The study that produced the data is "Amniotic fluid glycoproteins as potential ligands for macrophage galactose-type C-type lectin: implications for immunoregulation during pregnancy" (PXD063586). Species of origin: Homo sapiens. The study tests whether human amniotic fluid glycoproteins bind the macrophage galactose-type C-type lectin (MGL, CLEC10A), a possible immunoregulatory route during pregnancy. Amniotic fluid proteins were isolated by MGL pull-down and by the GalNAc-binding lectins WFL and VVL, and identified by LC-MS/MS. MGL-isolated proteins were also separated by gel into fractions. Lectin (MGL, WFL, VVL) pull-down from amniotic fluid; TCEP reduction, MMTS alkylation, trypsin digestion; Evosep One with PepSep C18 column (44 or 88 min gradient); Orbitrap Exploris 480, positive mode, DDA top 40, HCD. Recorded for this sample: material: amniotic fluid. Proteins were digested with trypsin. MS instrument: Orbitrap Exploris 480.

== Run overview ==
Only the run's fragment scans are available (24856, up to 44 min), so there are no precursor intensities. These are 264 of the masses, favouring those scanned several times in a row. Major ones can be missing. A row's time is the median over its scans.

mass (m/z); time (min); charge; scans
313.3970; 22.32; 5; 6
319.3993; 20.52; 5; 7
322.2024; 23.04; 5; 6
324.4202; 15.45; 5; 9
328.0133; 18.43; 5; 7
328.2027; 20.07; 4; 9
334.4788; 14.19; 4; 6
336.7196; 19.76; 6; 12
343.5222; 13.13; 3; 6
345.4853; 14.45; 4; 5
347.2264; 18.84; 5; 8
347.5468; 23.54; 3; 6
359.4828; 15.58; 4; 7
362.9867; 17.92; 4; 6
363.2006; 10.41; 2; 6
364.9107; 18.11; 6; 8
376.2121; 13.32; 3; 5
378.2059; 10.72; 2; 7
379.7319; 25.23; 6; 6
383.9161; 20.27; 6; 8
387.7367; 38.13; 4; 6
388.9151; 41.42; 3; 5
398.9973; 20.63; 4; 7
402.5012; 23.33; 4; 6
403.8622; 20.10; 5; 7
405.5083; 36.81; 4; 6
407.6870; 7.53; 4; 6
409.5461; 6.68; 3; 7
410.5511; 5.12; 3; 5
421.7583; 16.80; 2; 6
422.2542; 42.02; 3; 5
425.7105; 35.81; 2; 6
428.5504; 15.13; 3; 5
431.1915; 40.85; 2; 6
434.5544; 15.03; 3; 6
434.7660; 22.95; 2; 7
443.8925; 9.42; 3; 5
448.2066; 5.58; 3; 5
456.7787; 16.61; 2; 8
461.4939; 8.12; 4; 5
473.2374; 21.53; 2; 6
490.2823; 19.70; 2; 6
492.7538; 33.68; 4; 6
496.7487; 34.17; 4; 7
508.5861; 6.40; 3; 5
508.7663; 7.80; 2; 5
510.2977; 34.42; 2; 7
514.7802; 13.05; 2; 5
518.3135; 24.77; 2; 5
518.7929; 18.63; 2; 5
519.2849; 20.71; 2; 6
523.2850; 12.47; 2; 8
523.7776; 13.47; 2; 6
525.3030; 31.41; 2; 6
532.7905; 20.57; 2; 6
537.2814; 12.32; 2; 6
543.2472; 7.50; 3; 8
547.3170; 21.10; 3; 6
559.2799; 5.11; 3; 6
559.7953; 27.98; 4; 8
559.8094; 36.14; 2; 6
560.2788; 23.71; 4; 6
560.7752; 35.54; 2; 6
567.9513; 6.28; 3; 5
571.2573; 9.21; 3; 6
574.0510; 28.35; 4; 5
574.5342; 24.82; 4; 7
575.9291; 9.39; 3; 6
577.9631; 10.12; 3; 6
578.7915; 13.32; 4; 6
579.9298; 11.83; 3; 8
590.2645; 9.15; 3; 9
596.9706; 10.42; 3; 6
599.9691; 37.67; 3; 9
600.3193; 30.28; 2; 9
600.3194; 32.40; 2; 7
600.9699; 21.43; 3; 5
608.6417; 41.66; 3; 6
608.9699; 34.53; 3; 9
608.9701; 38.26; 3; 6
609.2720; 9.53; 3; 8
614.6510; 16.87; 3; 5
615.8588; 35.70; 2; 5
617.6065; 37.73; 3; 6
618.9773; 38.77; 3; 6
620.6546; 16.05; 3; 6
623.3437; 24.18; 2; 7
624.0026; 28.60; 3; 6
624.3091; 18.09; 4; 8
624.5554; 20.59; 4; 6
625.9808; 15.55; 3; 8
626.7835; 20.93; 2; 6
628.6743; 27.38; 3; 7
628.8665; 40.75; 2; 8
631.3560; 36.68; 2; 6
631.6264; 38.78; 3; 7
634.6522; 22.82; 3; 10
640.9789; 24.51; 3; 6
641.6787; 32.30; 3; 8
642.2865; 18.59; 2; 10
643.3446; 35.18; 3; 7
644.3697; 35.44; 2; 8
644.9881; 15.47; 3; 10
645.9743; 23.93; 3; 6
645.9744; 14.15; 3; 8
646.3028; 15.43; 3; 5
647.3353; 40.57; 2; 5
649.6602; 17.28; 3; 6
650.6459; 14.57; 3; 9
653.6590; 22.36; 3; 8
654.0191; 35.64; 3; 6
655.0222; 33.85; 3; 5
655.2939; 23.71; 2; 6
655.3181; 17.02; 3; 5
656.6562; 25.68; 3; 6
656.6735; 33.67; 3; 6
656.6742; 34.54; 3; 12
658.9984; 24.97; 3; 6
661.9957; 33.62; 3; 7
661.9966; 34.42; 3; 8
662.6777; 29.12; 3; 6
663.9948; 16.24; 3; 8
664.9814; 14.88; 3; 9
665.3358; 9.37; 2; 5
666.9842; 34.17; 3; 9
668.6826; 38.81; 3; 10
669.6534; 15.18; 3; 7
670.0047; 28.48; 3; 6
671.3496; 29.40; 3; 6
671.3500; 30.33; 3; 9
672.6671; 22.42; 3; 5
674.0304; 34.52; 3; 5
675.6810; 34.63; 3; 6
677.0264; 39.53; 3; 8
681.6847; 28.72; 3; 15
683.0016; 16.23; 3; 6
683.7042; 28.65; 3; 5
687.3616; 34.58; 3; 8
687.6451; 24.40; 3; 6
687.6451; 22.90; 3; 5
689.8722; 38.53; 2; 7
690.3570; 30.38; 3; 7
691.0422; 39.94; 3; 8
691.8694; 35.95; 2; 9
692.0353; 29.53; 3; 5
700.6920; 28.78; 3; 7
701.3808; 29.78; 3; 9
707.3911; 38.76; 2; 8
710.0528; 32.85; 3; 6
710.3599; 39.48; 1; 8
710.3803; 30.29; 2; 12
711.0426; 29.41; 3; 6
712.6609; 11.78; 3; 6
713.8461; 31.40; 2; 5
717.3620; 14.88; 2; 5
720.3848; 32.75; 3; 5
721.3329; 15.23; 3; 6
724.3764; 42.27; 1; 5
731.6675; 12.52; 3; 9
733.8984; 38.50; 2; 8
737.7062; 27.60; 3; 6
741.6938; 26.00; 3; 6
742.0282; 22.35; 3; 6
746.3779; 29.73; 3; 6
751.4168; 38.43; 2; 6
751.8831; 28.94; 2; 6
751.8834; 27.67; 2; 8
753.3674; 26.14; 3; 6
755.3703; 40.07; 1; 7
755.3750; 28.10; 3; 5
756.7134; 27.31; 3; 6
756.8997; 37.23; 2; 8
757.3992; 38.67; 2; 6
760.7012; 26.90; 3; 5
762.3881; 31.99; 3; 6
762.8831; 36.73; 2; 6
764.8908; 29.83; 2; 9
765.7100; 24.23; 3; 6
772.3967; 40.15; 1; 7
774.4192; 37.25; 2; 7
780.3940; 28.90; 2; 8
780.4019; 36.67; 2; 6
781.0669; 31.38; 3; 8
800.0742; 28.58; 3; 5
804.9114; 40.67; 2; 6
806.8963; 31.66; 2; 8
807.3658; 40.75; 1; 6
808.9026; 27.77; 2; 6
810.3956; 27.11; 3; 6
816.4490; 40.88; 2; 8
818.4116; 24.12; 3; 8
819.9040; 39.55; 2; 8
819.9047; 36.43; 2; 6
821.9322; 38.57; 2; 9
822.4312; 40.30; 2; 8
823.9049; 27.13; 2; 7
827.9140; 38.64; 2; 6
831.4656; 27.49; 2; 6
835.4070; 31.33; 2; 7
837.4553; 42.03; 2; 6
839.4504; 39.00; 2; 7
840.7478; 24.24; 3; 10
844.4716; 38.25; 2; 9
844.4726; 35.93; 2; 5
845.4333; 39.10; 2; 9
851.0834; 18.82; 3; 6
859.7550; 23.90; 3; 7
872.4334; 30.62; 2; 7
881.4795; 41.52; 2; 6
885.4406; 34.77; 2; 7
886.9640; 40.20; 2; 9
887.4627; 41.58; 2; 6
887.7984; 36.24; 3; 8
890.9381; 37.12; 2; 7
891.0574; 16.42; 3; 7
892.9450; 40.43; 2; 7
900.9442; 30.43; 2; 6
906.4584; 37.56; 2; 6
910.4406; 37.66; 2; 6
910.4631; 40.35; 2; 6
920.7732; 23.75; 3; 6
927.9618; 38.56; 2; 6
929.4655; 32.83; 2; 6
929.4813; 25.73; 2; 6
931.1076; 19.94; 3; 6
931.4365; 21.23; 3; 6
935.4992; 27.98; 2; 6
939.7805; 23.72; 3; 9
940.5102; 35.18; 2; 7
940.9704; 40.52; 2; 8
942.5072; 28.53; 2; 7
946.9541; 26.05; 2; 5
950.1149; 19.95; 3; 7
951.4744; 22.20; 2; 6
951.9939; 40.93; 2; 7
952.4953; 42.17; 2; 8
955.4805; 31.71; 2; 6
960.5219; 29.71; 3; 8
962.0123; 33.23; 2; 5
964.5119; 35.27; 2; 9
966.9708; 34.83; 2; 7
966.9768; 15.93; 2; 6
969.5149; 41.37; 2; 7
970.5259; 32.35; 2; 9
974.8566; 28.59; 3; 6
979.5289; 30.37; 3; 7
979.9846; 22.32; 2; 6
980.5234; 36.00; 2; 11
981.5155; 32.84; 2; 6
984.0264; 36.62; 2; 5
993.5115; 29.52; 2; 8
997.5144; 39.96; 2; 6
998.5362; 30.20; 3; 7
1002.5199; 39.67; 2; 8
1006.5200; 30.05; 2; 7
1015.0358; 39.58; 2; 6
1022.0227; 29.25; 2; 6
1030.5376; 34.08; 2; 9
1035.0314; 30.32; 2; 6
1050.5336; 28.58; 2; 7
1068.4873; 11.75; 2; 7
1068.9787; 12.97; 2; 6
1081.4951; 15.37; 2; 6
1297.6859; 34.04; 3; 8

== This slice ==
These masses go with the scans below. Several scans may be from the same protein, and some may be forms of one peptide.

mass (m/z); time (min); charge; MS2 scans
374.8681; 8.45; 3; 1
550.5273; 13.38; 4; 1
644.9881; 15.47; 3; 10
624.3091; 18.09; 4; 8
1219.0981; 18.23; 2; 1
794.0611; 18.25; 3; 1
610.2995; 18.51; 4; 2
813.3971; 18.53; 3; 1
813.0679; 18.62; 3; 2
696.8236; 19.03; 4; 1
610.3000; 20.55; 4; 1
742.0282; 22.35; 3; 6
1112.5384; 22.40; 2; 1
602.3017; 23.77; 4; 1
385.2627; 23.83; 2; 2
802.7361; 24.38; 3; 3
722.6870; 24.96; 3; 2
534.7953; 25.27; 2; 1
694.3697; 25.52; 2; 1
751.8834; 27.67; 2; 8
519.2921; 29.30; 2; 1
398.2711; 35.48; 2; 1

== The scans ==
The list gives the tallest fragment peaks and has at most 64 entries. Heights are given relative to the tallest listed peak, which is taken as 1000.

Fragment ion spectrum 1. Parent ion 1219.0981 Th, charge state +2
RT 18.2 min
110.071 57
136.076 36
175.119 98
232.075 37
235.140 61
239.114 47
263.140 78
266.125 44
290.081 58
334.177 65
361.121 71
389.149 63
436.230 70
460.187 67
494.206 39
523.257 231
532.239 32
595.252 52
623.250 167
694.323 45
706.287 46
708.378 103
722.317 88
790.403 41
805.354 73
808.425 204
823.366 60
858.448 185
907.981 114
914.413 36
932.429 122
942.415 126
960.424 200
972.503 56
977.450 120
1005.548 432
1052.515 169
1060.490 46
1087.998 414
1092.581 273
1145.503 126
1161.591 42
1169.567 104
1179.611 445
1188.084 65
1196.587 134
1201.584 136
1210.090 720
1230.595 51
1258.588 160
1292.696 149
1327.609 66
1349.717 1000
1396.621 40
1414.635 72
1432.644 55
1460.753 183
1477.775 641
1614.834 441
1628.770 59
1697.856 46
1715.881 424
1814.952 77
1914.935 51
Match: VYAC[Carbamidomethyl]EVTHQGLSSPVTK[Carbamidomethyl]SFNR, good, 90%
Matched peaks: 1349.717 [y12]; 1210.090 [precursor-H2O²⁺]; 1477.775 [y13]; 1179.611 [y10]; 1614.834 [y14]; 1005.548 [y8]; 1715.881 [y15]; 1092.581 [y9]; 523.257 [y4]; 960.424 [b8]; 858.448 [y15²⁺]; 1460.753 [y13-NH3]; 1052.515 [y18²⁺]; 623.250 [b5]; 1258.588 [b11]; 1292.696 [y11]; 942.415 [b8-H2O]; 1145.503 [b10]; 932.429 [a8]; 907.981 [y16²⁺]; 1169.567 [y20²⁺]; 708.378 [y5]; 175.119 [y1]; 722.317 [b6]; 263.140 [b2]; 1814.952 [y16]; 805.354 [b7-H2O]; 1414.635 [b13-H2O]; 436.230 [y3]; 460.187 [internal AC[Carbamidomethyl]EV]; 1327.609 [b12-H2O]; 334.177 [b3]; 389.149 [internal C[Carbamidomethyl]EV]; 823.366 [b7]; 1628.770 [b15]; 290.081 [internal C[Carbamidomethyl]E]; 110.071 [immonium H]; 972.503 [y17²⁺]; 1432.644 [b13]; 595.252 [a5]; 1230.595 [a11]; 1914.935 [b17]; 239.114 [internal TH]; 694.323 [a6]; 266.125 [internal HQ]; 1161.591 [y10-H2O]; 494.206 [b4]; 232.075 [internal AC[Carbamidomethyl]]; 136.076 [immonium Y]

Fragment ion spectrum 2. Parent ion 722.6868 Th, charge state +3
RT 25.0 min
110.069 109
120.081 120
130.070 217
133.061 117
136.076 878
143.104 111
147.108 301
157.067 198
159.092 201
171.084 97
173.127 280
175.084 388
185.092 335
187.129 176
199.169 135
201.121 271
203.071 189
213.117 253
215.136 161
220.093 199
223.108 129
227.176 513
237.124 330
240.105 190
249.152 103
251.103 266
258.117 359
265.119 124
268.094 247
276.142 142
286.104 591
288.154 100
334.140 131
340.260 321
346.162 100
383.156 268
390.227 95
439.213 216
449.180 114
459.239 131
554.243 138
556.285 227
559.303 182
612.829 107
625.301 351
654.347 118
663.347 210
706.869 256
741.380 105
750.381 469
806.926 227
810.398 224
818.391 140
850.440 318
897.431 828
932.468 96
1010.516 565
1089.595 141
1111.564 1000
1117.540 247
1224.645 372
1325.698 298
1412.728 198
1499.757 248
Match: DSTYSLSSTLTLSK[Carbamidomethyl]ADYEK, fair, 70%
Matched peaks: 1111.564 [y9]; 136.076 [immonium Y]; 897.431 [y7]; 286.104 [b3-H2O]; 1010.516 [y8]; 750.381 [y13²⁺]; 1224.645 [y10]; 237.124 [internal TY-CO]; 850.440 [y15²⁺]; 1325.698 [y11]; 173.127 [internal SL-CO]; 201.121 [internal SL]; 251.103 [internal YS]; 706.869 [y12²⁺]; 1499.757 [y13]; 556.285 [y9²⁺]; 806.926 [y14²⁺]; 810.398 [y6]; 130.070 [y2-NH3²⁺]; 439.213 [y3]; 663.347 [y11²⁺]; 1412.728 [y12]; 554.243 [y4]; 223.108 [internal YS-CO]; 265.119 [internal TY]; 654.347 [y11-H2O²⁺]; 612.829 [y10²⁺]; 741.380 [y13-H2O²⁺]; 288.154 [internal SLS]

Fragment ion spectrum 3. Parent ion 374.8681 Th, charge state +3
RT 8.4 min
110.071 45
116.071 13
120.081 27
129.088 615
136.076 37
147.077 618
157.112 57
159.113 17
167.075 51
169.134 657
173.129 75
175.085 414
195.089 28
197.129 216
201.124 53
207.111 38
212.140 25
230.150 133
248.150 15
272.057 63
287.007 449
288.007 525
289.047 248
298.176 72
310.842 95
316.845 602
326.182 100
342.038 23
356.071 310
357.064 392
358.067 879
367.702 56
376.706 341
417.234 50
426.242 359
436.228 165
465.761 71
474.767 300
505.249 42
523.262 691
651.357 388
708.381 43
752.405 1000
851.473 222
Match: SSPVTKSFNR, firm, 99%
Matched peaks: 752.405 [y6]; 523.262 [y4]; 169.134 [internal PV-CO]; 147.077 [a2]; 316.845 [y8³⁺]; 651.357 [y5]; 426.242 [y7²⁺]; 376.706 [y6²⁺]; 474.767 [y8²⁺]; 851.473 [y7]; 197.129 [internal PV]; 436.228 [y3]; 230.150 [internal TK]; 326.182 [y5²⁺]; 173.129 [internal VT-CO]; 298.176 [internal PVT]; 465.761 [y8-H2O²⁺]; 367.702 [y6-H2O²⁺]; 201.124 [internal VT]; 417.234 [y7-H2O²⁺]; 505.249 [y4-H2O]; 120.081 [immonium F]; 212.140 [internal TK-H2O]

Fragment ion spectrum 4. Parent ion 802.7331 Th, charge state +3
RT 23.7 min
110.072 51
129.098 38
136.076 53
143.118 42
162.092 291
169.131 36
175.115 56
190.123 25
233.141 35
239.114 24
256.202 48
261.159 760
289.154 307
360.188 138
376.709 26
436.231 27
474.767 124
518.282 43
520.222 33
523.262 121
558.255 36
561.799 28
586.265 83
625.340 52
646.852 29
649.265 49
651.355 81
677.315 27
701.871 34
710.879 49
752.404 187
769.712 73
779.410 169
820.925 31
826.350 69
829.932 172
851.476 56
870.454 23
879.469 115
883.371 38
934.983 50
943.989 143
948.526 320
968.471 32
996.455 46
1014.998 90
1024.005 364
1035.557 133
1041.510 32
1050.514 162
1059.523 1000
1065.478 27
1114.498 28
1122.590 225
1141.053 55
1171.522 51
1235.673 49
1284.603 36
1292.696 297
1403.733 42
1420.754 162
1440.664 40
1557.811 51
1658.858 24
Compared with scan 1, this peptide measures about 31.00 Da lighter. The peaks in common include scan 1's y3 and y4. Moved by the same mass: that scan's b10 to 1114.498 (b9 here).
Match: [Delta:H(2)C(2)]-VYAC[Carbamidomethyl]EVTHQGLSSPVTKSFNR, good, 85%
Matched peaks: 1059.523 [b19²⁺]; 261.159 [a2]; 1024.005 [y18²⁺]; 948.526 [y8]; 289.154 [b2]; 1292.696 [y12]; 1122.590 [y10]; 752.404 [y6]; 829.932 [y15²⁺]; 779.410 [y14²⁺]; 1050.514 [b19-H2O²⁺]; 1420.754 [y13]; 943.989 [y17²⁺]; 360.188 [b3]; 1035.557 [y9]; 474.767 [y8²⁺]; 523.262 [y4]; 879.469 [y16²⁺]; 1014.998 [y18-H2O²⁺]; 586.265 [b10²⁺]; 651.355 [y5]; 851.476 [y7]; 1141.053 [y20²⁺]; 136.076 [immonium Y]; 1171.522 [b10]; 1557.811 [y14]; 110.072 [immonium H]; 934.983 [y17-H2O²⁺]; 1235.673 [y11]; 649.265 [b5]; 710.879 [y13²⁺]; 518.282 [y9²⁺]; 1403.733 [y13-NH3]; 1440.664 [b13-H2O]; 1284.603 [b11]; 701.871 [y13-H2O²⁺]; 520.222 [b4]; 820.925 [y15-H2O²⁺]; 646.852 [y12²⁺]; 561.799 [y10²⁺]; 1114.498 [b9]; 436.231 [y3]; 677.315 [b12-H2O²⁺]; 376.709 [y6²⁺]; 239.114 [internal TH]; 1658.858 [y15]; 870.454 [y16-H2O²⁺]

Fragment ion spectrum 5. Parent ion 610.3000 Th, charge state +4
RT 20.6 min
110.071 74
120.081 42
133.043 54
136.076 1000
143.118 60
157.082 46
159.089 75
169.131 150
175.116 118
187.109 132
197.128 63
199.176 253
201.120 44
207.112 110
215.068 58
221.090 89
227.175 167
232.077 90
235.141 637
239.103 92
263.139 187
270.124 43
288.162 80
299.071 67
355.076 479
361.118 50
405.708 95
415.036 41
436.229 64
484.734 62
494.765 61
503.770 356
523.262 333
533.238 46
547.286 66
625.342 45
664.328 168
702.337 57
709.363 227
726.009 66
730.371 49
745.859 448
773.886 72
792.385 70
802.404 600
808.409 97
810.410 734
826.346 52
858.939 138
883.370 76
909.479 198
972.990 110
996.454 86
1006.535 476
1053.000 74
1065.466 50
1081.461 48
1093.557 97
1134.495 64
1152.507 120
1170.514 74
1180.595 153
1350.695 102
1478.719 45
Relative to scan 1, the neutral mass is about 0.99 Da heavier. The peaks in common include scan 1's b2, y1, y3 and y4. Moved by the same mass: scan 1's y5 to 709.363, y8 to 1006.535, y9 to 1093.557, y10 to 1180.595, y12 to 1350.695.
Match: VYAC[Carbamidomethyl]EVTHQGLSSPVTK[Carboxymethyl]SFNR, fair, 75%
Matched peaks: 136.076 [immonium Y]; 810.410 [y6]; 235.141 [a2]; 1006.535 [y8]; 503.770 [y8²⁺]; 523.262 [y4]; 709.363 [y5]; 909.479 [y7]; 263.139 [b2]; 1180.595 [y10]; 858.939 [y15²⁺]; 175.116 [y1]; 972.990 [y17²⁺]; 1350.695 [y12]; 1093.557 [y9]; 808.409 [y14²⁺]; 405.708 [y6²⁺]; 1053.000 [y18²⁺]; 110.071 [immonium H]; 792.385 [y6-H2O]; 547.286 [y9²⁺]; 726.009 [y19³⁺]; 436.229 [y3]; 197.128 [internal PV]; 494.765 [y8-H2O²⁺]; 702.337 [y18³⁺]; 133.043 [immonium C(cam)]; 361.118 [internal AC[Carbamidomethyl]E]; 120.081 [immonium F]

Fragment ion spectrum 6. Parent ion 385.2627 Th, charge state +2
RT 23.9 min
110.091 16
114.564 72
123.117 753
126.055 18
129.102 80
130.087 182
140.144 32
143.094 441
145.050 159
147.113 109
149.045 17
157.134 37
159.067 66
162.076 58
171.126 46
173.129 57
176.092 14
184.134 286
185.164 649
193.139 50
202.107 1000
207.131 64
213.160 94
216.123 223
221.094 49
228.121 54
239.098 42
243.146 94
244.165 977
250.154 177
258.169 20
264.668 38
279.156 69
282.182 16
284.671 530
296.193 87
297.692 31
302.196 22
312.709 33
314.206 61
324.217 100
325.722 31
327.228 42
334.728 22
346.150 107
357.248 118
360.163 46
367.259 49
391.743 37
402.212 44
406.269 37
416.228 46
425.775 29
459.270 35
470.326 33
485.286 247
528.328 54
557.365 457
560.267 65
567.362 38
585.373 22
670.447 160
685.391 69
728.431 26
Match: VISLLPK, firm, 98%
Matched peaks: 244.165 [y2]; 185.164 [a2]; 557.365 [y5]; 130.087 [y1-NH3]; 670.447 [y6]; 357.248 [y3]; 147.113 [y1]; 213.160 [b2]; 129.102 [y1-H2O]; 314.206 [internal ISL]; 282.182 [b3-H2O]

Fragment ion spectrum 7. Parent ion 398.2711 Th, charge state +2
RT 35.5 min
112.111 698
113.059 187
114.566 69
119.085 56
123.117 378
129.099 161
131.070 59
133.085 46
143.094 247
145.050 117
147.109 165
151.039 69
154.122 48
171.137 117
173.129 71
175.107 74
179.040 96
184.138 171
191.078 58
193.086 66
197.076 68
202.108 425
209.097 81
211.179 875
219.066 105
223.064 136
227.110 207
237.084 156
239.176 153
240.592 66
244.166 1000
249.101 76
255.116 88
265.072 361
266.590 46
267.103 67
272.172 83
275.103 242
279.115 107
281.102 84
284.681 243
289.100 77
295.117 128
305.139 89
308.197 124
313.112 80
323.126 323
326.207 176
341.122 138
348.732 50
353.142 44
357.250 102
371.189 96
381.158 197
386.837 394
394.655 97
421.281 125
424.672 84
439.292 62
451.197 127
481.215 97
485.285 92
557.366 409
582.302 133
Against scan 6, the neutral mass is about 26.02 Da heavier. Recurring here: scan 6's y2, y3 and y5. Moved by the same mass: that scan's b2 to 239.176.
Match: [Delta:H(2)C(2)]-VISLLPK, fair, 80%
Matched peaks: 244.166 [y2]; 211.179 [a2]; 557.366 [y5]; 326.207 [b3]; 239.176 [b2]; 421.281 [b4-H2O]; 308.197 [b3-H2O]; 357.250 [y3]; 439.292 [b4]

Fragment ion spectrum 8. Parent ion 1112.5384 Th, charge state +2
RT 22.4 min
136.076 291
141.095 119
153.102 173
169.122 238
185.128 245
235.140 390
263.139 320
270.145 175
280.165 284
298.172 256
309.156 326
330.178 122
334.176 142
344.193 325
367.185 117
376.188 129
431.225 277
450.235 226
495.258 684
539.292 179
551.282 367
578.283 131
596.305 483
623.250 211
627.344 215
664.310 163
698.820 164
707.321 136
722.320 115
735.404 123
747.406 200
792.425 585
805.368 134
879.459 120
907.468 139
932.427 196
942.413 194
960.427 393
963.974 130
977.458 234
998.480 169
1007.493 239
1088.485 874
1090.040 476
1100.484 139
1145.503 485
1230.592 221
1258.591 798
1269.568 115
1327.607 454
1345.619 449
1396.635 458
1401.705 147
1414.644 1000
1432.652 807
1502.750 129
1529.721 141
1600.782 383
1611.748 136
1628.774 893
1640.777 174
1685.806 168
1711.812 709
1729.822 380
Compared with scan 1, the neutral mass is about 213.12 Da lighter. The peaks in common include scan 1's b3, b5, b6, b8, b10, b11, b13 and b15. Shifted by that mass: scan 1's y5 to 495.258 (y4 here), y8 to 792.425 (y7 here), y9 to 879.459 (y8 here), y14 to 1401.705 (y13 here), y15 to 1502.750 (y14 here).
Match: VYAC[Carbamidomethyl]EVTHQGLSSPVTKSFN, firm, 99%
Matched peaks: 1414.644 [b13-H2O]; 1628.774 [b15]; 1088.485 [b9]; 1432.652 [b13]; 1258.591 [b11]; 1711.812 [b16-H2O]; 495.258 [y4]; 792.425 [y7]; 1145.503 [b10]; 596.305 [y5]; 1327.607 [b12-H2O]; 1345.619 [b12]; 960.427 [b8]; 1600.782 [a15]; 1729.822 [b16]; 263.139 [b2]; 136.076 [immonium Y]; 1230.592 [a11]; 623.250 [b5]; 932.427 [a8]; 942.413 [b8-H2O]; 664.310 [b12-H2O²⁺]; 1401.705 [y13]; 334.176 [b3]; 1611.748 [b15-NH3]; 963.974 [b18-H2O²⁺]; 1502.750 [y14]; 879.459 [y8]; 722.320 [b6]

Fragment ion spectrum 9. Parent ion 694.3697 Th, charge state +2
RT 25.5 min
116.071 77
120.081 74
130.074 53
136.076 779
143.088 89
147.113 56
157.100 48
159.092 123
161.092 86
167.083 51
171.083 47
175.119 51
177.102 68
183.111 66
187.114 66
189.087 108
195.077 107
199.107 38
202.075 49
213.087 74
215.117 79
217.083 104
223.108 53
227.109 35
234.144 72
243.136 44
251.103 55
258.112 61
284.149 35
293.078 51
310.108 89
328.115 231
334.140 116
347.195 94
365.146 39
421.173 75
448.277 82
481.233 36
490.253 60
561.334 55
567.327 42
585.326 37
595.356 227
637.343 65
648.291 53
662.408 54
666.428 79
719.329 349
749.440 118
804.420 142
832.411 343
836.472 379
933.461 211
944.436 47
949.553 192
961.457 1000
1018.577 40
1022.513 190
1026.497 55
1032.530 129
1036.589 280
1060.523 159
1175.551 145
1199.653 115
Match: STYSLSSTLTLSK, firm, 99%
Matched peaks: 136.076 [immonium Y]; 836.472 [y8]; 1036.589 [y10]; 949.553 [y9]; 749.440 [y7]; 334.140 [b3-H2O]; 1199.653 [y11]; 189.087 [b2]; 161.092 [a2]; 448.277 [y4]; 421.173 [b4-H2O]; 234.144 [y2]; 147.113 [y1]; 662.408 [y6]; 1018.577 [y10-H2O]

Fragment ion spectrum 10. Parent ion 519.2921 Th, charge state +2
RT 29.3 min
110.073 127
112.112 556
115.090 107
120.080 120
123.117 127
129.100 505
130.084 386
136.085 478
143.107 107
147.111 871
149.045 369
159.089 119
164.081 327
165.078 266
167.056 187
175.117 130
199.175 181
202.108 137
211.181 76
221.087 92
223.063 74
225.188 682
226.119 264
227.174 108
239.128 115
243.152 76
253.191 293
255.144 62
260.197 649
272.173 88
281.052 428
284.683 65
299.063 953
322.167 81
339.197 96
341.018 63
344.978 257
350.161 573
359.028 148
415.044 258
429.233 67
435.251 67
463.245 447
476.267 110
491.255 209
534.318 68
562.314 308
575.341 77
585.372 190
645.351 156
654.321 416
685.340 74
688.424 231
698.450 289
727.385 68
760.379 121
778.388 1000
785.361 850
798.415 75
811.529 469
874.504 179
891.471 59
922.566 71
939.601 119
Match: [Delta:H(2)C(2)]-HWLVTDIK, fair, 80%
Matched peaks: 778.388 [b6]; 147.111 [y1]; 260.197 [y2]; 350.161 [b2]; 136.085 [a1]; 463.245 [b3]; 164.081 [b1]; 562.314 [b4]; 688.424 [y6]; 874.504 [y7]; 645.351 [b5-H2O]; 110.073 [immonium H]; 760.379 [b6-H2O]; 159.089 [immonium W]; 476.267 [y4]; 322.167 [a2]; 575.341 [y5]; 534.318 [a4]; 435.251 [a3]; 429.233 [internal LVTD]; 891.471 [b7]

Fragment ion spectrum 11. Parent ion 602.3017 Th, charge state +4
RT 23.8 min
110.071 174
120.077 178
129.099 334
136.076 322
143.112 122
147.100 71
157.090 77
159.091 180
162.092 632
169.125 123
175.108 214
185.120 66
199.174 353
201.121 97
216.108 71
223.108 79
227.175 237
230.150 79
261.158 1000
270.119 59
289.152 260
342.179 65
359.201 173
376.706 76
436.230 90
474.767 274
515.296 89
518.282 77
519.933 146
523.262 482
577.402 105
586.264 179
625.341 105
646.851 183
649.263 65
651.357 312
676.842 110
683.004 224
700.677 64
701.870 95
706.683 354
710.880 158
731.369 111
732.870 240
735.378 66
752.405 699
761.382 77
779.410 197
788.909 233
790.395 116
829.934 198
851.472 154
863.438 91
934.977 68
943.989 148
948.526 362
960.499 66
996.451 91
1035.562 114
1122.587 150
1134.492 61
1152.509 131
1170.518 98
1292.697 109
Same neutral mass as scan 4, at another charge and at about the same time. The peaks in common include that scan's y9²⁺, y10, y12, y12²⁺, y13²⁺, y14²⁺, y15²⁺ and y17²⁺.
Match: [Delta:H(2)C(2)]-VYAC[Carbamidomethyl]EVTHQGLSSPVTKSFNR, fair, 65%
Matched peaks: 261.158 [a2]; 752.405 [y6]; 523.262 [y4]; 948.526 [y8]; 706.683 [b19³⁺]; 136.076 [immonium Y]; 651.357 [y5]; 474.767 [y8²⁺]; 289.152 [b2]; 683.004 [y18³⁺]; 829.934 [y15²⁺]; 779.410 [y14²⁺]; 646.851 [y12²⁺]; 586.264 [b10²⁺]; 110.071 [immonium H]; 710.880 [y13²⁺]; 851.472 [y7]; 1122.587 [y10]; 943.989 [y17²⁺]; 1035.562 [y9]; 1292.697 [y12]; 701.870 [y13-H2O²⁺]; 436.230 [y3]; 230.150 [internal TK]; 518.282 [y9²⁺]; 376.706 [y6²⁺]; 934.977 [y17-H2O²⁺]; 735.378 [y6-NH3]; 342.179 [b3-H2O]; 649.263 [b5]

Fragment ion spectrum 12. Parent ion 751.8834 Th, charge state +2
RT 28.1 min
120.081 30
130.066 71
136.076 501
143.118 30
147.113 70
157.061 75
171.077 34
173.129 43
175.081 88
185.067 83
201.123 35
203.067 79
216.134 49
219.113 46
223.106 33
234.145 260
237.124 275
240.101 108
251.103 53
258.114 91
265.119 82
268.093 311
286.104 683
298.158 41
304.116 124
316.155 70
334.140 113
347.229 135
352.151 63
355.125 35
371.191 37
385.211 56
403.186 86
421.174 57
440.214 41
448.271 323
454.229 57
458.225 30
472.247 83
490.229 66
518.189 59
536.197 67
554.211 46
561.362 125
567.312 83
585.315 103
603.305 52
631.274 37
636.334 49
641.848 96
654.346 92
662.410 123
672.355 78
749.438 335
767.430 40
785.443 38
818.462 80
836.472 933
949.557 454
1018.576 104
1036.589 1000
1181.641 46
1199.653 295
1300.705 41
Against scan 9, this peptide measures about 115.03 Da heavier. The peaks in common include scan 9's y1, y2, y6, y7, y8, y9, y10 and y11. Moved by the same mass: scan 9's b2 to 304.116 (b3 here).
Match: DSTYSLSSTLTLSK, firm, 99%
Matched peaks: 1036.589 [y10]; 836.472 [y8]; 286.104 [b3-H2O]; 136.076 [immonium Y]; 949.557 [y9]; 749.438 [y7]; 1199.653 [y11]; 237.124 [internal TY-CO]; 234.145 [y2]; 347.229 [y3]; 561.362 [y5]; 304.116 [b3]; 662.410 [y6]; 334.140 [internal STY-H2O]; 1018.576 [y10-H2O]; 641.848 [y12-H2O²⁺]; 265.119 [internal TY]; 818.462 [y8-H2O]; 203.067 [b2]; 147.113 [y1]; 536.197 [b5-H2O]; 352.151 [internal STY]; 251.103 [internal YS]; 216.134 [y2-H2O]; 554.211 [b5]; 1181.641 [y11-H2O]; 173.129 [internal SL-CO]; 1300.705 [y12]; 201.123 [internal SL]; 223.106 [internal YS-CO]

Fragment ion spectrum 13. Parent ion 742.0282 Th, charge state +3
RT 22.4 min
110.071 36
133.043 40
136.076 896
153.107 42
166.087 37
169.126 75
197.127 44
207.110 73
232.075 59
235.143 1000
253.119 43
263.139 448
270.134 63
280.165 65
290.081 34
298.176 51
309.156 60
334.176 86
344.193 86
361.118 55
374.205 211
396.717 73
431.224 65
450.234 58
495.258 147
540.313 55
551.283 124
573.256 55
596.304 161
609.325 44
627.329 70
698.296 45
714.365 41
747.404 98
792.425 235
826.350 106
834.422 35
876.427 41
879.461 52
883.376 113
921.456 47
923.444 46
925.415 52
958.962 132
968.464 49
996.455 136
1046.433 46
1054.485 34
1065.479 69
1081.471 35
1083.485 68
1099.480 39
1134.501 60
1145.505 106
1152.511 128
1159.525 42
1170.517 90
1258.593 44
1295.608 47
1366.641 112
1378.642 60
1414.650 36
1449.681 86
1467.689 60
The same neutral mass as scan 8, at another charge and at about the same time. Recurring here: scan 8's b2, b3, b10, b11, y4, y5, y7 and y8.
Match: VYAC[Carbamidomethyl]EVTHQGLSSPVTKSFN, good, 90%
Matched peaks: 235.143 [a2]; 136.076 [immonium Y]; 263.139 [b2]; 792.425 [y7]; 596.304 [y5]; 495.258 [y4]; 1145.505 [b10]; 334.176 [b3]; 396.717 [y7²⁺]; 431.224 [y8-H2O²⁺]; 280.165 [internal PVT-H2O]; 232.075 [internal AC[Carbamidomethyl]]; 361.118 [internal AC[Carbamidomethyl]E]; 573.256 [b10²⁺]; 879.461 [y8]; 298.176 [internal PVT]; 1258.593 [b11]; 197.127 [internal PV]; 133.043 [immonium C(cam)]; 110.071 [immonium H]; 1414.650 [b13-H2O]; 290.081 [internal C[Carbamidomethyl]E]; 1054.485 [y19-NH3²⁺]

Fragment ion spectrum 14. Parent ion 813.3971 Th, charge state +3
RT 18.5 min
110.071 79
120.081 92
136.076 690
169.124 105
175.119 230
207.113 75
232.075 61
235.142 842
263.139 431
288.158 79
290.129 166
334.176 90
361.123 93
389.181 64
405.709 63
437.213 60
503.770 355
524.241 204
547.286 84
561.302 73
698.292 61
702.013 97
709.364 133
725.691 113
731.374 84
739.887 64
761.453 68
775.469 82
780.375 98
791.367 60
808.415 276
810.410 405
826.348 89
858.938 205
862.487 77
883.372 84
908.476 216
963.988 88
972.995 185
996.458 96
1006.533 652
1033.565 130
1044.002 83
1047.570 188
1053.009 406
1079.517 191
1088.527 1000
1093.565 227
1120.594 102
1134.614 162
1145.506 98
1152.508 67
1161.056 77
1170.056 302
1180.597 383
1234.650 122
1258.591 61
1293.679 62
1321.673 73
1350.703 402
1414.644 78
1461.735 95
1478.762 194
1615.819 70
Against scan 1, this peptide measures about 0.99 Da heavier. Recurring here: scan 1's b2, b3, b10, b11 and y1. Moved by the same mass: that scan's y5 to 709.364, y8 to 1006.533, y9 to 1093.565, y10 to 1180.597, y11 to 1293.679.
Match: VYAC[Carbamidomethyl]EVTHQGLSSPVTK[Carboxymethyl]SFNR, fair, 70%
Matched peaks: 1088.527 [y19²⁺]; 235.142 [a2]; 136.076 [immonium Y]; 1006.533 [y8]; 263.139 [b2]; 1053.009 [y18²⁺]; 810.410 [y6]; 1350.703 [y12]; 1180.597 [y10]; 503.770 [y8²⁺]; 1170.056 [y20²⁺]; 808.415 [y14²⁺]; 175.119 [y1]; 1093.565 [y9]; 908.476 [y16²⁺]; 858.938 [y15²⁺]; 1478.762 [y13]; 1079.517 [y19-H2O²⁺]; 972.995 [y17²⁺]; 709.364 [y5]; 780.375 [y20³⁺]; 1145.506 [b10]; 1461.735 [y13-NH3]; 120.081 [immonium F]; 334.176 [b3]; 963.988 [y17-H2O²⁺]; 731.374 [y13-NH3²⁺]; 547.286 [y9²⁺]; 1044.002 [y18-H2O²⁺]; 110.071 [immonium H]; 288.158 [internal TK[Carboxymethyl]]; 1414.644 [b13-H2O]; 1161.056 [y20-H2O²⁺]; 1615.819 [y14]; 739.887 [y13²⁺]; 405.709 [y6²⁺]; 1293.679 [y11]; 232.075 [internal AC[Carbamidomethyl]]; 1258.591 [b11]

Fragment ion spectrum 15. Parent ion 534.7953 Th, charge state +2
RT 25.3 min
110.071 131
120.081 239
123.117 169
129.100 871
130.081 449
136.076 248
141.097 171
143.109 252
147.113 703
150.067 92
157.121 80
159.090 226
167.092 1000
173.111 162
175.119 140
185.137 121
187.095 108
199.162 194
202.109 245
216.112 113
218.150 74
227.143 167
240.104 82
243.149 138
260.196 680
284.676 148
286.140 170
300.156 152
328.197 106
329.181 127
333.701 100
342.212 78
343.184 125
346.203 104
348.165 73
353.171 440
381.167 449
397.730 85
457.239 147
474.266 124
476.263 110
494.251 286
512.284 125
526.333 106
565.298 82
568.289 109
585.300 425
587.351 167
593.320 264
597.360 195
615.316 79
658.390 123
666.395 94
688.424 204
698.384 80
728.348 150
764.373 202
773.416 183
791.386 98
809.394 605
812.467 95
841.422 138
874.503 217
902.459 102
Match: H[Carbamidomethyl]WLVTDIK, fair, 75% or [Carbamidomethyl]-HWLVTDIK, speculative, 15%
Matched peaks, taking the likeliest candidate: 167.092 [a1]; 147.113 [y1]; 260.196 [y2]; 809.394 [b6]; 381.167 [b2]; 353.171 [a2]; 494.251 [b3]; 593.320 [b4]; 159.090 [immonium W]; 874.503 [y7]; 688.424 [y6]; 110.071 [immonium H]; 791.386 [b6-H2O]

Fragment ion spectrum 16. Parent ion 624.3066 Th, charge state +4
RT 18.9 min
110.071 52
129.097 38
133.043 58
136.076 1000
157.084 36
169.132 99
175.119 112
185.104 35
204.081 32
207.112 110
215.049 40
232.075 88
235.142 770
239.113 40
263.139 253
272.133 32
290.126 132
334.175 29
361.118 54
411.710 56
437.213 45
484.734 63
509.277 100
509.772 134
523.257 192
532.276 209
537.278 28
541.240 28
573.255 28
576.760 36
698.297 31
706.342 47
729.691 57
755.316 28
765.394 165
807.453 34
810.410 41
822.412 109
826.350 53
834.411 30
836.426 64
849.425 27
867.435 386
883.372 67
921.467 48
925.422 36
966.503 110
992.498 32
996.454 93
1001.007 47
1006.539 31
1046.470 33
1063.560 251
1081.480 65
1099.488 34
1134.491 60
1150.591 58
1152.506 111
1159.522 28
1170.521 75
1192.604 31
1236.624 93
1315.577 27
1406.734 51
Compared with scan 1, this peptide measures about 57.02 Da heavier. Shared peaks include that scan's b2, b3, y1 and y4. Shifted by that mass, divided by the ion's charge: scan 1's y5 to 765.394, y10 to 1236.624, y12 to 1406.734, y17²⁺ to 1001.007.
Match: VYAC[Carbamidomethyl]EVTHQGLSSPVTK[Glutaryl]SFNR, good, 90%
Matched peaks: 136.076 [immonium Y]; 235.142 [a2]; 263.139 [b2]; 523.257 [y4]; 765.394 [y5]; 175.119 [y1]; 1236.624 [y10]; 232.075 [internal AC[Carbamidomethyl]]; 836.426 [y14²⁺]; 133.043 [immonium C(cam)]; 361.118 [internal AC[Carbamidomethyl]E]; 110.071 [immonium H]; 1406.734 [y12]; 1001.007 [y17²⁺]; 239.113 [internal TH]; 204.081 [internal AC[Carbamidomethyl]-CO]; 272.133 [y2-NH3]; 992.498 [y17-NH3²⁺]; 334.175 [b3]; 573.255 [b10²⁺]

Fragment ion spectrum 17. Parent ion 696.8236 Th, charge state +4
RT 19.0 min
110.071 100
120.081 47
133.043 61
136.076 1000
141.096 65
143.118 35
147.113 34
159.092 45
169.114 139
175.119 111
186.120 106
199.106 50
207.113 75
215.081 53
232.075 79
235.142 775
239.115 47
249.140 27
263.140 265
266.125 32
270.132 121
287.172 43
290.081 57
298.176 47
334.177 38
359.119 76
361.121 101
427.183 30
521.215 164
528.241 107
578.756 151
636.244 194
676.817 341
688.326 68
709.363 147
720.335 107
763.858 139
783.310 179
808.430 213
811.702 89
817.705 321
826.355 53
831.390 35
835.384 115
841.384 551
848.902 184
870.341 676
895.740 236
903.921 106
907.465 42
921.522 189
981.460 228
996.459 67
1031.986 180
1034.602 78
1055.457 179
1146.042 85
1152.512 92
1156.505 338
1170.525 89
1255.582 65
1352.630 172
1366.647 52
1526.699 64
Relative to scan 1, the neutral mass is about 347.08 Da heavier. Shared peaks include scan 1's b2 and b3. Shifted by that mass, divided by the ion's charge: scan 1's y5 to 1055.457 (y8 here), y8 to 1352.630 (y11 here), y10 to 1526.699 (y13 here), y15²⁺ to 1031.986 (y18²⁺ here), y17²⁺ to 1146.042 (y20²⁺ here).
Match: VYAC[Carbamidomethyl]EVTHQGLSSPVTK[Carboxymethyl]SFNRGEC[Carbamidomethyl], fair, 70%
Matched peaks: 136.076 [immonium Y]; 235.142 [a2]; 841.384 [y22³⁺]; 676.817 [y11²⁺]; 1156.505 [y9]; 817.705 [y21³⁺]; 263.140 [b2]; 895.740 [y23³⁺]; 981.460 [y17²⁺]; 848.902 [y15²⁺]; 1031.986 [y18²⁺]; 1055.457 [y8]; 1352.630 [y11]; 521.215 [y4]; 578.756 [y9²⁺]; 763.858 [y13²⁺]; 720.335 [y12²⁺]; 903.921 [y16-H2O²⁺]; 361.121 [internal AC[Carbamidomethyl]E]; 110.071 [immonium H]; 1146.042 [y20²⁺]; 232.075 [internal AC[Carbamidomethyl]]; 688.326 [y18³⁺]; 1255.582 [y10]; 1526.699 [y13]; 133.043 [immonium C(cam)]; 290.081 [y2-H2O]; 120.081 [immonium F]; 298.176 [internal PVT]; 239.115 [internal TH]; 334.177 [b3]; 266.125 [internal HQ]

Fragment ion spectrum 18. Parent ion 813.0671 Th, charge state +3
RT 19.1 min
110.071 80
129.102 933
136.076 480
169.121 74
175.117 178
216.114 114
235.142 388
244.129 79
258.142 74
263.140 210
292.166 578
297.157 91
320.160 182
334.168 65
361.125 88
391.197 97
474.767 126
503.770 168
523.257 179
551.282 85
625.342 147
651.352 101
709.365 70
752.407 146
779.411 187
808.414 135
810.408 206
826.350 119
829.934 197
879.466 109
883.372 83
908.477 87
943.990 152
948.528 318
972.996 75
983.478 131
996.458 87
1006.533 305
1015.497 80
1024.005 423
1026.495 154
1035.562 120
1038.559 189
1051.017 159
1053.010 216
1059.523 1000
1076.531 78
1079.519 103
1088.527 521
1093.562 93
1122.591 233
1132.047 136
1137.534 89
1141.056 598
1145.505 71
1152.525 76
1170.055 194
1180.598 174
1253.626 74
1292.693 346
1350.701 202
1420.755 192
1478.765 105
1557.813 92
Against scan 4, the neutral mass is about 31.00 Da heavier. Recurring here: scan 4's y13, y14, y14²⁺, y15²⁺, y16²⁺, y17²⁺, y18²⁺ and y20²⁺. Shifted by that mass: scan 4's b2 to 320.160, b3 to 391.197, b9 to 1145.505.
Match: [Carbamidomethyl]-VYAC[Carbamidomethyl]EVTHQGLSSPVTKSFNR, fair, 75%
Matched peaks: 1059.523 [y19²⁺]; 129.102 [a1]; 1141.056 [y20²⁺]; 292.166 [a2]; 136.076 [immonium Y]; 1024.005 [y18²⁺]; 1292.693 [y12]; 948.528 [y8]; 1122.591 [y10]; 829.934 [y15²⁺]; 1420.755 [y13]; 779.411 [y14²⁺]; 320.160 [b2]; 523.257 [y4]; 175.117 [y1]; 1051.017 [y19-NH3²⁺]; 943.990 [y17²⁺]; 752.407 [y6]; 1132.047 [b20²⁺]; 474.767 [y8²⁺]; 1035.562 [y9]; 879.466 [y16²⁺]; 651.352 [y5]; 391.197 [b3]; 1557.813 [y14]; 1015.497 [y18-NH3²⁺]; 110.071 [immonium H]; 1145.505 [b9]

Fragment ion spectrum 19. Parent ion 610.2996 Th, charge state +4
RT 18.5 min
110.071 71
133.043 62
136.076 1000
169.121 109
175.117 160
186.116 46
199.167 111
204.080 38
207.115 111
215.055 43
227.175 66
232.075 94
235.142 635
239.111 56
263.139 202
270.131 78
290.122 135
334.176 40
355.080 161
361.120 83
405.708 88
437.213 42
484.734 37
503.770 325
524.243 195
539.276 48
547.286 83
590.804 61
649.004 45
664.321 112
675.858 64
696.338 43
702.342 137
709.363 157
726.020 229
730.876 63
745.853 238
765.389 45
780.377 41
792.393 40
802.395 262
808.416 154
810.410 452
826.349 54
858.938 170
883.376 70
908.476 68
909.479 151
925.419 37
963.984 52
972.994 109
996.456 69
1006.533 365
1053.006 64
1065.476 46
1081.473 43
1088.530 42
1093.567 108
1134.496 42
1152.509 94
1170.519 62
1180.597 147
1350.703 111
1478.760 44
Relative to scan 1, the neutral mass is about 0.99 Da heavier. Shared peaks include that scan's b2, b3 and y1. Moved by the same mass: that scan's y5 to 709.363, y8 to 1006.533, y9 to 1093.567, y10 to 1180.597, y12 to 1350.703.
Match: VYAC[Carbamidomethyl]EVTHQGLSSPVTK[Carboxymethyl]SFNR, fair, 70%
Matched peaks: 136.076 [immonium Y]; 235.142 [a2]; 810.410 [y6]; 1006.533 [y8]; 503.770 [y8²⁺]; 726.020 [y19³⁺]; 263.139 [b2]; 858.938 [y15²⁺]; 175.117 [y1]; 709.363 [y5]; 808.416 [y14²⁺]; 909.479 [y7]; 1180.597 [y10]; 702.342 [y18³⁺]; 1350.703 [y12]; 972.994 [y17²⁺]; 1093.567 [y9]; 232.075 [internal AC[Carbamidomethyl]]; 405.708 [y6²⁺]; 361.120 [internal AC[Carbamidomethyl]E]; 547.286 [y9²⁺]; 110.071 [immonium H]; 908.476 [y16²⁺]; 1053.006 [y18²⁺]; 675.858 [y12²⁺]; 730.876 [y13-H2O²⁺]; 133.043 [immonium C(cam)]; 590.804 [y10²⁺]; 963.984 [y17-H2O²⁺]; 539.276 [y14³⁺]; 649.004 [y17³⁺]; 1478.760 [y13]; 1088.530 [y19²⁺]; 780.377 [y20³⁺]; 334.176 [b3]; 792.393 [y6-H2O]; 204.080 [internal AC[Carbamidomethyl]-CO]

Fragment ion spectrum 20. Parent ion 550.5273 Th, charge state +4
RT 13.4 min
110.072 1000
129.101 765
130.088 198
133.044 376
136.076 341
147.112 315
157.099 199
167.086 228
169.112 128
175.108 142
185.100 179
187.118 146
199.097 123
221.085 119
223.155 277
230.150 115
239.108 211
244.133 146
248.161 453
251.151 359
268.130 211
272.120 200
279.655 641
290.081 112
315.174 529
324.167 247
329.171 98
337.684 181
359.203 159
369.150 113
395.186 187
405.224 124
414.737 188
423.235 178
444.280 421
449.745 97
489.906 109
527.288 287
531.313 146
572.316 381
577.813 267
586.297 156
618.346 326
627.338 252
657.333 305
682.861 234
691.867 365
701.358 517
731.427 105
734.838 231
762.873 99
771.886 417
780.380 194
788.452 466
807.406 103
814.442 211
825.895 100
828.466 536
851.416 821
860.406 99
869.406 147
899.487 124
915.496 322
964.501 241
Match: HK[Carboxymethyl]VYAC[Carbamidomethyl]EVTHQGLSSPVTK, fair, 75%
Matched peaks: 110.072 [immonium H]; 129.101 [y1-H2O]; 788.452 [y8]; 248.161 [y2]; 444.280 [y4]; 771.886 [y14²⁺]; 133.044 [immonium C(cam)]; 691.867 [y13²⁺]; 136.076 [immonium Y]; 618.346 [y6]; 147.112 [y1]; 657.333 [b5]; 527.288 [y10²⁺]; 577.813 [y11²⁺]; 627.338 [y12²⁺]; 324.167 [b2]; 682.861 [y13-H2O²⁺]; 734.838 [b12²⁺]; 130.088 [y1-NH3]; 423.235 [b3]; 586.297 [b4]; 869.406 [b15-H2O²⁺]; 531.313 [y5]; 405.224 [b3-H2O]; 899.487 [y9-NH3]; 230.150 [y2-H2O]; 290.081 [internal C[Carbamidomethyl]E]; 731.427 [y7]; 807.406 [y15²⁺]; 825.895 [b14-H2O²⁺]; 762.873 [y14-H2O²⁺]; 329.171 [b5²⁺]

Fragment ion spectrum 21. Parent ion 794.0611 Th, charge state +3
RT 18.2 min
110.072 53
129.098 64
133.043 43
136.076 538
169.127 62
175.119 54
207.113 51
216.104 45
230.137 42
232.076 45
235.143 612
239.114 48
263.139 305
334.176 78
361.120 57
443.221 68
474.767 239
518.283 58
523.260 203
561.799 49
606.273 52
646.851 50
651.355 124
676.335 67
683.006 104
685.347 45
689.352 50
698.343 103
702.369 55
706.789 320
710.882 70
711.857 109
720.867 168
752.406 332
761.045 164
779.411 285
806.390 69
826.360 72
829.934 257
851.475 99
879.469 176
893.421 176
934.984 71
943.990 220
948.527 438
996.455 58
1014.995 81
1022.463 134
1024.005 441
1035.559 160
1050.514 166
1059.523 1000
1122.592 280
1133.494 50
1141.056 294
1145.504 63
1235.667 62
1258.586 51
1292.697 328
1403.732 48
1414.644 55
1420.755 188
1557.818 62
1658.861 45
Against scan 1, this peptide measures about 57.02 Da lighter. Recurring here: scan 1's b2, b3, b10, b11, y1 and y4. Moved by the same mass: that scan's y5 to 651.355, y8 to 948.527, y9 to 1035.559, y10 to 1122.592, y11 to 1235.667.
Match: VYAC[Carbamidomethyl]EVTHQGLSSPVTKSFNR, firm, 99%
Matched peaks: 1059.523 [y19²⁺]; 235.143 [a2]; 136.076 [immonium Y]; 1024.005 [y18²⁺]; 948.527 [y8]; 752.406 [y6]; 1292.697 [y12]; 263.139 [b2]; 1141.056 [y20²⁺]; 779.411 [y14²⁺]; 1122.592 [y10]; 829.934 [y15²⁺]; 474.767 [y8²⁺]; 943.990 [y17²⁺]; 523.260 [y4]; 1420.755 [y13]; 879.469 [y16²⁺]; 1050.514 [y19-H2O²⁺]; 1035.559 [y9]; 651.355 [y5]; 683.006 [y18³⁺]; 851.475 [y7]; 1014.995 [y18-H2O²⁺]; 334.176 [b3]; 934.984 [y17-H2O²⁺]; 710.882 [y13²⁺]; 1145.504 [b10]; 1557.818 [y14]; 1235.667 [y11]; 518.283 [y9²⁺]; 361.120 [internal AC[Carbamidomethyl]E]; 702.369 [y13-NH3²⁺]; 1414.644 [b13-H2O]; 175.119 [y1]; 110.072 [immonium H]; 1258.586 [b11]; 646.851 [y12²⁺]; 561.799 [y10²⁺]; 239.114 [internal TH]; 1403.732 [y13-NH3]; 232.076 [internal AC[Carbamidomethyl]]; 1658.861 [y15]; 133.043 [immonium C(cam)]

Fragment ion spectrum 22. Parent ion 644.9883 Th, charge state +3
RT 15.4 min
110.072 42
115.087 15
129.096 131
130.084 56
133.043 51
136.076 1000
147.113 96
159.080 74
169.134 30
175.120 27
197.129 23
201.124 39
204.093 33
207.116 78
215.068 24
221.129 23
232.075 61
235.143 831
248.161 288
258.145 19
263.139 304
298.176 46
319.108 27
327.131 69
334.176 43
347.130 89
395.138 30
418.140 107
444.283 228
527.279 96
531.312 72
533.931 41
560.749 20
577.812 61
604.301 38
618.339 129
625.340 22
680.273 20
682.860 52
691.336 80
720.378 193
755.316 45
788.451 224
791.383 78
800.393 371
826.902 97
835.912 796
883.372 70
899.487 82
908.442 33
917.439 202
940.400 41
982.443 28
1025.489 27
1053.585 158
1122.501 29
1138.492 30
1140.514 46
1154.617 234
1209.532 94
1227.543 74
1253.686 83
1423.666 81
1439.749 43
Relative to scan 21, this peptide measures about 447.22 Da lighter. Recurring here: scan 21's b2 and b3. Shifted by that mass, divided by the ion's charge: that scan's y11 to 788.451 (y8 here), y17²⁺ to 720.378 (y13²⁺ here), y18²⁺ to 800.393 (y14²⁺ here), y18³⁺ to 533.931 (y14³⁺ here), y19²⁺ to 835.912 (y15²⁺ here).
Match: VYAC[Carbamidomethyl]E[Carbamidomethyl]VTHQGLSSPVTK, good, 90%
Matched peaks: 136.076 [immonium Y]; 235.143 [a2]; 835.912 [y15²⁺]; 800.393 [y14²⁺]; 263.139 [b2]; 248.161 [y2]; 1154.617 [y11]; 444.283 [y4]; 788.451 [y8]; 917.439 [y16²⁺]; 720.378 [y13²⁺]; 418.140 [internal AC[Carbamidomethyl]E[Carbamidomethyl]]; 826.902 [y15-H2O²⁺]; 147.113 [y1]; 1253.686 [y12]; 899.487 [y9-NH3]; 791.383 [y14-H2O²⁺]; 531.312 [y5]; 577.812 [y11²⁺]; 232.075 [internal AC[Carbamidomethyl]]; 130.084 [y1-NH3]; 133.043 [immonium C(cam)]; 298.176 [internal PVT]; 1439.749 [y13]; 334.176 [b3]; 110.072 [immonium H]; 533.931 [y14³⁺]; 201.124 [internal VT]; 908.442 [y16-H2O²⁺]; 395.138 [internal YAC[Carbamidomethyl]]; 169.134 [internal PV-CO]; 197.129 [internal PV]; 680.273 [b5]; 258.145 [internal GLS]

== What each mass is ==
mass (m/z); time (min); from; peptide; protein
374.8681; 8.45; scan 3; SSPVTKSFNR; Immunoglobulin kappa light chain (P0DOX7) (or a close relative)
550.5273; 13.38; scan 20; HK[Carboxymethyl]VYAC[Carbamidomethyl]EVTHQGLSSPVTK (uncertain); Immunoglobulin kappa light chain (P0DOX7) (or a close relative), if the peptide is right
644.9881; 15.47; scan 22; VYAC[Carbamidomethyl]E[Carbamidomethyl]VTHQGLSSPVTK; Immunoglobulin kappa light chain (P0DOX7) (or a close relative)
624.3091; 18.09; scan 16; VYAC[Carbamidomethyl]EVTHQGLSSPVTK[Glutaryl]SFNR; Immunoglobulin kappa light chain (P0DOX7) (or a close relative)
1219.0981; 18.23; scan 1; VYAC[Carbamidomethyl]EVTHQGLSSPVTK[Carbamidomethyl]SFNR; Immunoglobulin kappa light chain (P0DOX7) (or a close relative)
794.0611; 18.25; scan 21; VYAC[Carbamidomethyl]EVTHQGLSSPVTKSFNR; Immunoglobulin kappa light chain (P0DOX7) (or a close relative)
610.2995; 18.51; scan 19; VYAC[Carbamidomethyl]EVTHQGLSSPVTK[Carboxymethyl]SFNR (uncertain); Immunoglobulin kappa light chain (P0DOX7) (or a close relative), if the peptide is right
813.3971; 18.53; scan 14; VYAC[Carbamidomethyl]EVTHQGLSSPVTK[Carboxymethyl]SFNR (uncertain); Immunoglobulin kappa light chain (P0DOX7) (or a close relative), if the peptide is right
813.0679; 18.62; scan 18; [Carbamidomethyl]-VYAC[Carbamidomethyl]EVTHQGLSSPVTKSFNR (uncertain); Immunoglobulin kappa light chain (P0DOX7) (or a close relative), if the peptide is right
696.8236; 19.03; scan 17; VYAC[Carbamidomethyl]EVTHQGLSSPVTK[Carboxymethyl]SFNRGEC[Carbamidomethyl] (uncertain); Immunoglobulin kappa light chain (P0DOX7) (or a close relative), if the peptide is right
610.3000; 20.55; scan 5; VYAC[Carbamidomethyl]EVTHQGLSSPVTK[Carboxymethyl]SFNR (uncertain); Immunoglobulin kappa light chain (P0DOX7) (or a close relative), if the peptide is right
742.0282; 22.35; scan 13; VYAC[Carbamidomethyl]EVTHQGLSSPVTKSFN; Immunoglobulin kappa light chain (P0DOX7) (or a close relative)
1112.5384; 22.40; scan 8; VYAC[Carbamidomethyl]EVTHQGLSSPVTKSFN; Immunoglobulin kappa light chain (P0DOX7) (or a close relative)
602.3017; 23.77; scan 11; [Delta:H(2)C(2)]-VYAC[Carbamidomethyl]EVTHQGLSSPVTKSFNR (uncertain); Immunoglobulin kappa light chain (P0DOX7) (or a close relative), if the peptide is right
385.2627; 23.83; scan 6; VISLLPK; PEBP4
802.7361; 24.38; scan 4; [Delta:H(2)C(2)]-VYAC[Carbamidomethyl]EVTHQGLSSPVTKSFNR; Immunoglobulin kappa light chain (P0DOX7) (or a close relative)
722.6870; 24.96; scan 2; DSTYSLSSTLTLSK[Carbamidomethyl]ADYEK (uncertain); Immunoglobulin kappa light chain (P0DOX7) (or a close relative), if the peptide is right
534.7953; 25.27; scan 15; H[Carbamidomethyl]WLVTDIK (site uncertain); PEBP4
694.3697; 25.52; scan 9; STYSLSSTLTLSK; Immunoglobulin kappa light chain (P0DOX7) (or a close relative)
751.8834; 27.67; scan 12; DSTYSLSSTLTLSK; Immunoglobulin kappa light chain (P0DOX7) (or a close relative)
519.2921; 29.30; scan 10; [Delta:H(2)C(2)]-HWLVTDIK (uncertain); PEBP4, if the peptide is right
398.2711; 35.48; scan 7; [Delta:H(2)C(2)]-VISLLPK (uncertain); PEBP4, if the peptide is right

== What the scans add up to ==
- Scans 1, 3, 4, 8, 9, 12, 13, 16, 21 and 22: 6 peptides of Immunoglobulin kappa light chain (P0DOX7). These scans cover residues 170-183 and 191-211 of its 214 residues. Each could also come from a close relative. Scans 2, 5, 11, 14, 17, 18, 19 and 20 may belong here too.
- Scans 6 and 15: 2 peptides of Phosphatidylethanolamine-binding protein 4 (PEBP4, Q96S96). These scans cover residues 112-119 and 161-167 of its 227 residues. Scans 7 and 10 may belong here too.